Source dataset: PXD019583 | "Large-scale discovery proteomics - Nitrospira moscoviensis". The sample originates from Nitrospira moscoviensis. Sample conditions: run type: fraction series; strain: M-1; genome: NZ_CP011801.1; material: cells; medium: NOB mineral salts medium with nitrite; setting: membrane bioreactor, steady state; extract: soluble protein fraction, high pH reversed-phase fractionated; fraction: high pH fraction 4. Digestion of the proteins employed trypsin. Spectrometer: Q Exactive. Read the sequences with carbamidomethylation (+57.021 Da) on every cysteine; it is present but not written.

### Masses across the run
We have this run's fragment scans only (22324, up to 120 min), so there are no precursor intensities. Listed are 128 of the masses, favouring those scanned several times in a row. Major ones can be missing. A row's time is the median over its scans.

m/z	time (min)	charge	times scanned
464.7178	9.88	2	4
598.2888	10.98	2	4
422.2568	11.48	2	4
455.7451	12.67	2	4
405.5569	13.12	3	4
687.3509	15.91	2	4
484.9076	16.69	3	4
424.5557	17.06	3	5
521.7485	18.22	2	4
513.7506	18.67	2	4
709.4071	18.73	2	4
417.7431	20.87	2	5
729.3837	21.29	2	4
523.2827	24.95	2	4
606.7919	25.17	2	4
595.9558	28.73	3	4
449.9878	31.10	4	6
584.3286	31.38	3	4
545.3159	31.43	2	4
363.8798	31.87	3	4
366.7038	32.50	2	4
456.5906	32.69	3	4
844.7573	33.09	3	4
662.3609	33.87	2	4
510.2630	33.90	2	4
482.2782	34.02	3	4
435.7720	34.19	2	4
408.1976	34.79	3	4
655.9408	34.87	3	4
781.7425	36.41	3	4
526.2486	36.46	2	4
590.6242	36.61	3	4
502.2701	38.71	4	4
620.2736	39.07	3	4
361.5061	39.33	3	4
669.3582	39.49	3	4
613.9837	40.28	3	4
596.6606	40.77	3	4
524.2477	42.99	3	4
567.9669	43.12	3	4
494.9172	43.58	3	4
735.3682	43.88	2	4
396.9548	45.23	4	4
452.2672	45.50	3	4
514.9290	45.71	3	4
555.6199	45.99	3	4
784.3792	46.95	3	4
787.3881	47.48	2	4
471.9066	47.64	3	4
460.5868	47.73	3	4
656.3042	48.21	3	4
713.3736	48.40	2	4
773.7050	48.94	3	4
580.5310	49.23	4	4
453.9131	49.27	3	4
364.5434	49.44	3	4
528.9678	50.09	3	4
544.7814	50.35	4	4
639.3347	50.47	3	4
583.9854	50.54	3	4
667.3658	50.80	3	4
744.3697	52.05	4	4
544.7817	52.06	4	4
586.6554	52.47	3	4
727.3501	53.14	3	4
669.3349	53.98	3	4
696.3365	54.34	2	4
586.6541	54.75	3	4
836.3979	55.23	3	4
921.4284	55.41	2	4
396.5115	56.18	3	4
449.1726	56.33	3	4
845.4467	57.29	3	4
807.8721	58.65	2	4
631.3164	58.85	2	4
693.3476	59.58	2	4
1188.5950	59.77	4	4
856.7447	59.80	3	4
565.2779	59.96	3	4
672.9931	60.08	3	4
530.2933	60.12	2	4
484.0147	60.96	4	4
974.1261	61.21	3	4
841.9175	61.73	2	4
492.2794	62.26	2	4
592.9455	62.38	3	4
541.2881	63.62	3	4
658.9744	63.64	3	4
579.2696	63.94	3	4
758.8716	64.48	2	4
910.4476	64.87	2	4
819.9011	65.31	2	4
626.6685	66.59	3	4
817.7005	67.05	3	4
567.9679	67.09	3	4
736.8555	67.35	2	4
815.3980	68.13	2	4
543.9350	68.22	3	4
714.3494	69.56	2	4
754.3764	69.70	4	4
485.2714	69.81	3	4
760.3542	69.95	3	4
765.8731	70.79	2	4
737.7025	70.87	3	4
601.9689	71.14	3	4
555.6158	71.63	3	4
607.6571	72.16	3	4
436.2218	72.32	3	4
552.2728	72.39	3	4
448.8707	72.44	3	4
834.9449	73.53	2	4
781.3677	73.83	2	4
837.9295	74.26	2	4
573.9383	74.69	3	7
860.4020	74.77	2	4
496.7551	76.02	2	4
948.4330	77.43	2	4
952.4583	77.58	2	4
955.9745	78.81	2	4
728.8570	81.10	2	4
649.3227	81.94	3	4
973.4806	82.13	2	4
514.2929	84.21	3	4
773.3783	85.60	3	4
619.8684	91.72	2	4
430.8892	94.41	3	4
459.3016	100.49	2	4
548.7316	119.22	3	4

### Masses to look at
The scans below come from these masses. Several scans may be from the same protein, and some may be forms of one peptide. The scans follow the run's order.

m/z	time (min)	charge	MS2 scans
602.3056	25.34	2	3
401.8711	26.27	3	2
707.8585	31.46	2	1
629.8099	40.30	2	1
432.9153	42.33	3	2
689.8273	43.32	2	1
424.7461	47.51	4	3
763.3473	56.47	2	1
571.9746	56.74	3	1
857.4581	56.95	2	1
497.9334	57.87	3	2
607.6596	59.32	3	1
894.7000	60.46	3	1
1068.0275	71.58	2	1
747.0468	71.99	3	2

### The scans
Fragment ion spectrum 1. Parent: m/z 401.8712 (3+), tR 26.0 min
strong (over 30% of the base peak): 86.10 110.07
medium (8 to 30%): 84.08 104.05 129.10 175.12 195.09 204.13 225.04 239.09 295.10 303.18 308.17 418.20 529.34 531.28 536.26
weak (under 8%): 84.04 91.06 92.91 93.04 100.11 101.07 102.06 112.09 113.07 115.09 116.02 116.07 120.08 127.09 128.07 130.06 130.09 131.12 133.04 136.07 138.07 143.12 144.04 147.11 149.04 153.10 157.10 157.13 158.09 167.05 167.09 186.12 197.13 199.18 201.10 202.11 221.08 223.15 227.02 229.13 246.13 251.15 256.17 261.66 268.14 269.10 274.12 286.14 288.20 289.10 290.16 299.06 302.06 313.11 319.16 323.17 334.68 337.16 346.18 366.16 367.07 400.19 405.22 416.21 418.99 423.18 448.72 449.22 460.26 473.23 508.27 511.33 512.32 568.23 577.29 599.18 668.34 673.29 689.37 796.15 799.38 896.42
Fragment matches: [(175.12, "y1 +R"), (303.18, "y3 +GA"), (418.20, "y4 +D"), (531.28, "y5 +L"), (668.34, "y6 +H"), (334.68, "y6(2+)"), (799.38, "y7 +M"), (400.19, "y7(2+)"), (448.72, "y8(2+) +P"), (195.09, "b2 +HG"), (308.17, "b3 +I"), (405.22, "b4 +P"), (536.26, "b5 +M"), (337.16, "b6(2+) +H"), (158.09, "y1-NH3"), (229.13, "y2-NH3"), (290.16, "b3-H2O"), (167.09, "a2"), (508.27, "a5"), (223.15, "internal HL-CO"), (251.15, "internal HL"), (269.10, "internal MH"), (86.10, "Imm-L/I"), (104.05, "Imm-M"), (110.07, "Imm-H"), (112.09, "Imm-R-NH3")]
Match: HGIPMHLDGAR - 0.99
From: L-allo-threonine aldolase (ltaA, A0A0K2GAZ3)

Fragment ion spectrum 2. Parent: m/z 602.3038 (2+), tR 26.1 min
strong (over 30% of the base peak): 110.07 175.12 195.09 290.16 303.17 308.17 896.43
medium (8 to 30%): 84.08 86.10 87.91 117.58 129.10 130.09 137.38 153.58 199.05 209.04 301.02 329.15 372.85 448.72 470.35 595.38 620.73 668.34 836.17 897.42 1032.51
Same neutral mass as scan 1, at another charge and at about the same time. Shared peaks include that scan's b2, b3, y1, y3, y6 and y8(2+).
Fragment matches: [(175.12, "y1 +R"), (303.17, "y3 +GA"), (668.34, "y6 +HLD"), (896.43, "y8 +PM"), (448.72, "y8(2+)"), (195.09, "b2 +HG"), (308.17, "b3 +I"), (290.16, "b3-H2O"), (86.10, "Imm-L/I"), (110.07, "Imm-H")]
Match: HGIPMHLDGAR - 0.99
From: L-allo-threonine aldolase (ltaA, A0A0K2GAZ3)

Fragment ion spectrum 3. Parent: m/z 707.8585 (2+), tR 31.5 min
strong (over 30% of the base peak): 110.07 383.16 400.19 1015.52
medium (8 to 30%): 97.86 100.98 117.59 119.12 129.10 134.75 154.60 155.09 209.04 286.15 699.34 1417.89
Fragment matches: [(1015.52, "y10"), (400.19, "b4"), (286.15, "y2-NH3"), (383.16, "b4-NH3"), (699.34, "precursor-NH3(2+)")]
Match: RAGDLPPGFGSGQR - 0.60
From: Putative Efflux transporter, RND family, MFP subunit, Macrolide-specific efflux protein (macA, A0A0K2G941), if the peptide is right

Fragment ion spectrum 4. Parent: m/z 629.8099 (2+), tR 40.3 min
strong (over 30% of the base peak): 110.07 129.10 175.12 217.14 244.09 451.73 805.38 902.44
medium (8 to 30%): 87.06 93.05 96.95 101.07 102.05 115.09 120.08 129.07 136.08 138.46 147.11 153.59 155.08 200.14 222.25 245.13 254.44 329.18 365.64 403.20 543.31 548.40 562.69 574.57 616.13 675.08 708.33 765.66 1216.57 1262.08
Fragment matches: [(175.12, "y1 +R"), (708.33, "y7"), (805.38, "y8 +P"), (403.20, "y8(2+)"), (902.44, "y9 +P"), (451.73, "y9(2+)"), (129.07, "b2 +AG"), (244.09, "b3 +D"), (101.07, "a2"), (155.08, "internal PG"), (120.08, "Imm-F")]
Match: AGDLPPGFGSGQR - 0.99
From: Putative Efflux transporter, RND family, MFP subunit, Macrolide-specific efflux protein (macA, A0A0K2G941)

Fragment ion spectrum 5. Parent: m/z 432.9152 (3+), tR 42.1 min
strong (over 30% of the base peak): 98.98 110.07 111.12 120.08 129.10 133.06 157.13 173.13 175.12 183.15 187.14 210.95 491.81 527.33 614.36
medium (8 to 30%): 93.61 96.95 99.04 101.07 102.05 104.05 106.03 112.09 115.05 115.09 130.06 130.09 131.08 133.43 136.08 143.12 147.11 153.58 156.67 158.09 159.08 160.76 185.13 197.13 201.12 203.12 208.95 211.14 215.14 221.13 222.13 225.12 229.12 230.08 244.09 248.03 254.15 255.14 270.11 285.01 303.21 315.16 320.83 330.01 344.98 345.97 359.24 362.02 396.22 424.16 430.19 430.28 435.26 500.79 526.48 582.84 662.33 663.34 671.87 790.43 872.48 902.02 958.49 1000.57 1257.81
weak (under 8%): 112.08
Fragment matches: [(175.12, "y1 +R"), (359.24, "y3 +AL"), (430.28, "y4 +A"), (614.36, "y6 +PS"), (435.26, "y8(2+) +RV"), (491.81, "y9(2+) +L"), (527.33, "y10(2+) +A"), (244.09, "b2 +DQ"), (158.09, "y1-NH3"), (582.84, "y11-NH3(2+)"), (101.07, "Imm-Q"), (112.09, "Imm-R-NH3")]
Match: DQALRVPSAALR - 0.99
From: Putative Efflux transporter, RND family, MFP subunit, Macrolide-specific efflux protein (macA, A0A0K2G941)

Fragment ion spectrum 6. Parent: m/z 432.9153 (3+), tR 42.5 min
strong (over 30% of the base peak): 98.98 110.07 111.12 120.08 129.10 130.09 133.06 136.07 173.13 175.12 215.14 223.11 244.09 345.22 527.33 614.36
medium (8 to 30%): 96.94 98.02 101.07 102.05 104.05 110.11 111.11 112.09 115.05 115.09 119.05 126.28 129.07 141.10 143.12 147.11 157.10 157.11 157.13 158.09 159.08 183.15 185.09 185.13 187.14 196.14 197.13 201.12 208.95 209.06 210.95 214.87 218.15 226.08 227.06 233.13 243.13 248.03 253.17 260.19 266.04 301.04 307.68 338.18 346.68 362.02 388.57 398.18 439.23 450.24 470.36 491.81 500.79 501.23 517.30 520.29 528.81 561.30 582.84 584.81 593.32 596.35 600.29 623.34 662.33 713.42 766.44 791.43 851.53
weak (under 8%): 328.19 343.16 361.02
Same precursor as scan 5 and at about the same time. Shared peaks include that scan's b2, y1, y6, y9(2+) and y10(2+).
Fragment matches: [(175.12, "y1 +R"), (517.30, "y5"), (614.36, "y6 +P"), (307.68, "y6(2+)"), (713.42, "y7 +V"), (491.81, "y9(2+) +LR"), (527.33, "y10(2+) +A"), (244.09, "b2 +DQ"), (157.11, "y1-H2O"), (158.09, "y1-NH3"), (596.35, "y6-H2O"), (582.84, "y11-NH3(2+)"), (226.08, "b2-H2O"), (227.06, "b2-NH3"), (101.07, "Imm-Q"), (112.09, "Imm-R-NH3")]
Match: DQALRVPSAALR - 0.90
From: Putative Efflux transporter, RND family, MFP subunit, Macrolide-specific efflux protein (macA, A0A0K2G941)

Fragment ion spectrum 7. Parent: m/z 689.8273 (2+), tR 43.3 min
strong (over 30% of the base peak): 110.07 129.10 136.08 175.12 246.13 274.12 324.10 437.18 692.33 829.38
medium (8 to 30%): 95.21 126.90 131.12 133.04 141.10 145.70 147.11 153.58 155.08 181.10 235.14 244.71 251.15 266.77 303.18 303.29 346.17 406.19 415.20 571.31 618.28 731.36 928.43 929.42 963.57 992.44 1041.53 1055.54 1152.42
Fragment matches: [(175.12, "y1 +R"), (303.18, "y3 +GA"), (692.33, "y6 +PYE"), (829.38, "y7 +H"), (415.20, "y7(2+)"), (324.10, "b2 +YC"), (437.18, "b3 +L"), (406.19, "y7-H2O(2+)"), (929.42, "b7-H2O"), (246.13, "internal CL-CO"), (251.15, "internal LH"), (274.12, "internal CL"), (110.07, "Imm-H"), (133.04, "Imm-C(cam)"), (136.08, "Imm-Y")]
Match: YCLLHPYEGAR - 0.99
From: Phosphoribosylformylglycinamidine synthase subunit PurL (purL, A0A0K2G9U4)

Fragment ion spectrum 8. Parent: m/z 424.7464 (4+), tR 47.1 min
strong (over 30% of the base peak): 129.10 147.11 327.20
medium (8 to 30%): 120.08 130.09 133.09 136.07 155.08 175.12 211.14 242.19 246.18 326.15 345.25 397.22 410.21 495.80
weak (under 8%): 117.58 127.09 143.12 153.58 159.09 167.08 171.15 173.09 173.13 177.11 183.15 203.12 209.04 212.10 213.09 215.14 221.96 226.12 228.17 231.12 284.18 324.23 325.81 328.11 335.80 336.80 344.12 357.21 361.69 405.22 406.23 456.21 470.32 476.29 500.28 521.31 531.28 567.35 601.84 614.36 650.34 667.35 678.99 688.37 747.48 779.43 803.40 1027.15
Fragment matches: [(147.11, "y1 +K"), (246.18, "y2 +V"), (345.25, "y3 +V"), (173.13, "y3(2+)"), (476.29, "y4 +M"), (688.37, "y6 +PD"), (803.40, "y7 +D"), (129.10, "y1-H2O"), (130.09, "y1-NH3"), (228.17, "y2-H2O"), (521.31, "b5-H2O"), (747.48, "b7-H2O"), (495.80, "b9-H2O(2+)"), (601.84, "b11-H2O(2+)"), (667.35, "b12-H2O(2+)"), (173.09, "a2"), (324.23, "internal PLL"), (328.11, "internal DPD"), (344.12, "internal PDM"), (357.21, "internal LKD"), (456.21, "internal KDPD"), (567.35, "internal PLLKD")]
Match: EAIKPLLKDPDMVVK - 0.90
From: HEAT repeat domain-containing protein (NITMOv2_1179, A0A0K2G9J4)

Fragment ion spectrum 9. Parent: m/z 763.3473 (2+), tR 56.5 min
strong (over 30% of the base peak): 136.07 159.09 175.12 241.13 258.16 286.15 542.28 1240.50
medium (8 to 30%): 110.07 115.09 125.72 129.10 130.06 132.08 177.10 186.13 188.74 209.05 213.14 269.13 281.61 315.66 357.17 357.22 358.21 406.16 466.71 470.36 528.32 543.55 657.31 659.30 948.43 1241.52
Fragment matches: [(175.12, "y1 +R"), (542.28, "y4 +HMV"), (657.31, "y5 +D"), (948.43, "y7 +QY"), (286.15, "b2 +WV"), (258.16, "a2"), (110.07, "Imm-H"), (136.07, "Imm-Y"), (159.09, "Imm-W")]
Match: WVYEQYDHMVR - 0.99
From: Phosphoribosylformylglycinamidine synthase subunit PurL (purL, A0A0K2G9U4)

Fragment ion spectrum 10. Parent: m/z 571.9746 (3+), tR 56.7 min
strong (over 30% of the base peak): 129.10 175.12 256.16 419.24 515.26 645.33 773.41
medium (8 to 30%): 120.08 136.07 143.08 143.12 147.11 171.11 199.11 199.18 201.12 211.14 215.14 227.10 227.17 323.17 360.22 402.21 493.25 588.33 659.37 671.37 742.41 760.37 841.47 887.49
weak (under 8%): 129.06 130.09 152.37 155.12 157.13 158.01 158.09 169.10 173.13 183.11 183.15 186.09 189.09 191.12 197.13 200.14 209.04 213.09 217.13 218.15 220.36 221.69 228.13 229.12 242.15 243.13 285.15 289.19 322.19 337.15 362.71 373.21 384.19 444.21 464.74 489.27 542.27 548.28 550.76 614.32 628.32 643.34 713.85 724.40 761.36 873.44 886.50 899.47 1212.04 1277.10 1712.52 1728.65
Fragment matches: [(175.12, "y1 +R"), (322.19, "y2 +F"), (419.24, "y3 +P"), (548.28, "y4 +E"), (645.33, "y5 +P"), (323.17, "y5(2+)"), (760.37, "y6 +D"), (873.44, "y7 +I"), (671.37, "b7"), (742.41, "b8 +A"), (841.47, "b9 +V"), (158.09, "y1-NH3"), (402.21, "y3-NH3"), (211.14, "b2-NH3"), (724.40, "b8-H2O"), (362.71, "b8-H2O(2+)"), (120.08, "Imm-F")]
Match: VKAGDTVAVIDPEPFR - 0.99
From: Putative Efflux transporter, RND family, MFP subunit, Macrolide-specific efflux protein (macA, A0A0K2G941)
Another precursor seems to contribute: AALINAVEAAAK [z=2] - b2 143.08, y1 147.11, y2 218.15, b3 256.16, y3 289.19, y4 360.22, y5 489.27, y6 588.33, y7 659.37, y8 773.41, y9 886.50

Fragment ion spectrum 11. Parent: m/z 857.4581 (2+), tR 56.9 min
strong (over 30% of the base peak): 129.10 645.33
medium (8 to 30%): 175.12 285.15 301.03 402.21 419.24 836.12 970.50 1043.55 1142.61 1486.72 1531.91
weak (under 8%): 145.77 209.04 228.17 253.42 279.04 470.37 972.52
The same neutral mass as scan 10, in a different charge state and at about the same time. The peaks in common include that scan's y1, y3 and y5.
Fragment matches: [(175.12, "y1 +R"), (419.24, "y3 +PF"), (645.33, "y5 +PE"), (972.52, "y8 +VID"), (1043.55, "y9 +A"), (1142.61, "y10 +V"), (1486.72, "y14"), (228.17, "b2 +VK"), (402.21, "y3-NH3")]
Match: VKAGDTVAVIDPEPFR - 0.90
From: Putative Efflux transporter, RND family, MFP subunit, Macrolide-specific efflux protein (macA, A0A0K2G941)

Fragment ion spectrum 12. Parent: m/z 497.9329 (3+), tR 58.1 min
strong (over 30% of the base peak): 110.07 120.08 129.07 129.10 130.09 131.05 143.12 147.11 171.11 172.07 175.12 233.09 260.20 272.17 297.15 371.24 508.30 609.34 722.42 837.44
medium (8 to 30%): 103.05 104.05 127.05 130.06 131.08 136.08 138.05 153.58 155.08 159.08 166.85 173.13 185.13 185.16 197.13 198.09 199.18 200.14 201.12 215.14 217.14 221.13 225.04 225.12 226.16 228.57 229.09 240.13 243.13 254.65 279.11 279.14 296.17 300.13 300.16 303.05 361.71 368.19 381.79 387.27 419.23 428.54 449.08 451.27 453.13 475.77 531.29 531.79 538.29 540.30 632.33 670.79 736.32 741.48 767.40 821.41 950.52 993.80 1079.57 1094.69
Fragment matches: [(175.12, "y1 +R"), (272.17, "y2 +P"), (371.24, "y3 +V"), (508.30, "y4 +H"), (254.65, "y4(2+)"), (609.34, "y5 +T"), (722.42, "y6 +L"), (361.71, "y6(2+)"), (837.44, "y7 +D"), (419.23, "y7(2+)"), (950.52, "y8 +L"), (475.77, "y8(2+)"), (1079.57, "y9 +E"), (540.30, "y9(2+)"), (129.07, "b2 +AG"), (300.13, "b4 +NG"), (296.17, "y5-H2O(2+)"), (531.29, "y9-H2O(2+)"), (531.79, "y9-NH3(2+)"), (229.09, "internal GNG"), (451.27, "internal LTHV"), (110.07, "Imm-H")]
Match: AGNGIELDLTHVPR - 0.99
From: Phosphoribosylformylglycinamidine synthase subunit PurL (purL, A0A0K2G9U4)

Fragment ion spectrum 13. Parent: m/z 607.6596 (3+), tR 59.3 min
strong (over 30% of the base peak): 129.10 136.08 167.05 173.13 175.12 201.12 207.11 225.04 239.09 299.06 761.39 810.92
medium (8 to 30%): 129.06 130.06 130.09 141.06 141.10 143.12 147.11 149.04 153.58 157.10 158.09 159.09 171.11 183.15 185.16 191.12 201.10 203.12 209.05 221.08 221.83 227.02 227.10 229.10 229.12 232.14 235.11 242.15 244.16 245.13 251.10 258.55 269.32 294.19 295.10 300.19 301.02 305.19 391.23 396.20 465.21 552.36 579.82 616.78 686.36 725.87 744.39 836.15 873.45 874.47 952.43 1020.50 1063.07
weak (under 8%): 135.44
Fragment matches: [(175.12, "y1 +R"), (874.47, "y8"), (579.82, "y10(2+) +QR"), (725.87, "y12(2+) +YE"), (761.39, "y13(2+) +A"), (810.92, "y14(2+) +V"), (201.12, "b2 +SL"), (300.19, "b3 +V"), (158.09, "y1-NH3"), (173.13, "a2"), (136.08, "Imm-Y")]
Match: SLVAYEQRPAVVAFDR - 0.90
From: AMP-dependent synthetase and ligase (NITMOv2_2743, A0A0K2GDX8)

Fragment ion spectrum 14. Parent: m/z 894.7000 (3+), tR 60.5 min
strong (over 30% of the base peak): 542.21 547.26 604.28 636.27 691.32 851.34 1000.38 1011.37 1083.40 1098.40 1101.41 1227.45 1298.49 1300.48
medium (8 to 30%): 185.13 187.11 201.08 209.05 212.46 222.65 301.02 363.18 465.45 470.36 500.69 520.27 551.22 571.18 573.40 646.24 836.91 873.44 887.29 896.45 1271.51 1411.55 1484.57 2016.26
Fragment matches: [(363.18, "y3 +GMR"), (547.26, "y5 +PS"), (604.28, "y6 +G"), (691.32, "y7 +S"), (851.34, "y8 +C"), (1011.37, "y9 +C"), (1098.40, "y10 +S"), (1227.45, "y11 +E"), (1298.49, "y12 +A"), (1411.55, "y13 +L"), (571.18, "b5"), (887.29, "b9"), (1000.38, "b10 +L"), (500.69, "b10(2+)"), (1101.41, "b11 +T"), (551.22, "b11(2+)"), (1271.51, "b13 +VA"), (636.27, "b13(2+)"), (1083.40, "b11-H2O"), (542.21, "b11-H2O(2+)"), (185.13, "internal AL"), (201.08, "internal AE")]
Match: SAHDCSDGGLTVALAESCCSGPSGMR - 0.99
From: Phosphoribosylformylglycinamidine synthase subunit PurL (purL, A0A0K2G9U4)

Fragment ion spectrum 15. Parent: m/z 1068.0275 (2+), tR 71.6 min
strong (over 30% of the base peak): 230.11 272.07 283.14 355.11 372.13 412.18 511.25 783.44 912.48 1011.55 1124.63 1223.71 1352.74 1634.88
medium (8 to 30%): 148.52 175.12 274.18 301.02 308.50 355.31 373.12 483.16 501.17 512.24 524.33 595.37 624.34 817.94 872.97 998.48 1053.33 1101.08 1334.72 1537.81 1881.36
Fragment matches: [(175.12, "y1 +R"), (274.18, "y2 +V"), (524.33, "y4 +HI"), (595.37, "y5 +A"), (783.44, "y7 +ST"), (912.48, "y8 +E"), (1011.55, "y9 +V"), (1124.63, "y10 +I"), (1223.71, "y11 +V"), (1352.74, "y12 +E"), (1537.81, "y14 +GQ"), (1634.88, "y15 +P"), (817.94, "y15(2+)"), (272.07, "b2 +CQ(-17.03)"), (373.12, "b3 +T"), (501.17, "b4 +Q"), (1334.72, "y12-H2O"), (872.97, "y16-H2O(2+)"), (355.11, "b3-H2O"), (483.16, "b4-H2O"), (230.11, "internal TQ"), (283.14, "internal QPG"), (412.18, "internal PGQE"), (511.25, "internal PGQEV")]
Match: CQ(-17.03)TQPGQEVIVESTAHIVR - 0.75
From: L-allo-threonine aldolase (ltaA, A0A0K2GAZ3), if the peptide is right

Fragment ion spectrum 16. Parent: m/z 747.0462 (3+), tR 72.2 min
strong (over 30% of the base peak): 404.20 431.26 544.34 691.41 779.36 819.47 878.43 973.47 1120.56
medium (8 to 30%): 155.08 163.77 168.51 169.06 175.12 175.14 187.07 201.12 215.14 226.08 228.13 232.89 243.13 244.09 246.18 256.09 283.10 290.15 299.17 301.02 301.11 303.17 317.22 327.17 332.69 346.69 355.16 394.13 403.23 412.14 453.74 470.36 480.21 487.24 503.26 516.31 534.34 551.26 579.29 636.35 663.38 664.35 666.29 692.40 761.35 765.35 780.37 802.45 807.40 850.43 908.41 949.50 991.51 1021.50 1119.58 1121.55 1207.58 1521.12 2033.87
Fragment matches: [(175.12, "y1 +R"), (303.17, "y2 +Q"), (761.35, "y6"), (908.41, "y7 +F"), (1021.50, "y8 +I"), (1120.56, "y9 +V"), (201.12, "b2 +IS"), (1119.58, "b10")]
Match: ISPQHVETNIVIFDVEDQR - 0.90
From: L-allo-threonine aldolase (ltaA, A0A0K2GAZ3)

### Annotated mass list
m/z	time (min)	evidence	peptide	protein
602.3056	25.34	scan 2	HGIPMHLDGAR	ltaA
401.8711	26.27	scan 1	HGIPMHLDGAR	ltaA
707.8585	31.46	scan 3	RAGDLPPGFGSGQR (uncertain)	macA, if the peptide is right
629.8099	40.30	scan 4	AGDLPPGFGSGQR	macA
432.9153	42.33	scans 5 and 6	DQALRVPSAALR	macA
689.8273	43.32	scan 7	YCLLHPYEGAR	purL
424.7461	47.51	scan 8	EAIKPLLKDPDMVVK	HEAT repeat domain-containing protein (A0A0K2G9J4)
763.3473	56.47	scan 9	WVYEQYDHMVR	purL
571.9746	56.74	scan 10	VKAGDTVAVIDPEPFR	macA
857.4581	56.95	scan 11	VKAGDTVAVIDPEPFR	macA
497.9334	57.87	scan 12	AGNGIELDLTHVPR	purL
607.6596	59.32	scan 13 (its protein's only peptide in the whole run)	SLVAYEQRPAVVAFDR	AMP-dependent synthetase and ligase (A0A0K2GDX8) (rests on one peptide)
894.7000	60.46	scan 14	SAHDCSDGGLTVALAESCCSGPSGMR	purL
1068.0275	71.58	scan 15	CQ(-17.03)TQPGQEVIVESTAHIVR (uncertain)	ltaA, if the peptide is right
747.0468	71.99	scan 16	ISPQHVETNIVIFDVEDQR	ltaA

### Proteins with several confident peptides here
- Scans 1, 2 and 16: 2 peptides of L-allo-threonine aldolase (ltaA, A0A0K2GAZ3). These scans cover residues 161-171 and 274-292 of its 343 residues. Scan 15 may belong here too.
- Scans 4, 5, 6, 10 and 11: 3 peptides of Putative Efflux transporter, RND family, MFP subunit, Macrolide-specific efflux protein (macA, A0A0K2G941). These scans cover residues 80-95, 302-313 and 396-408 of its 415 residues. Scan 3 may belong here too.
- Scans 7, 9, 12 and 14: 4 peptides of Phosphoribosylformylglycinamidine synthase subunit PurL (purL, A0A0K2G9U4). These scans cover residues 280-293, 416-426, 459-469 and 624-649 of its 743 residues.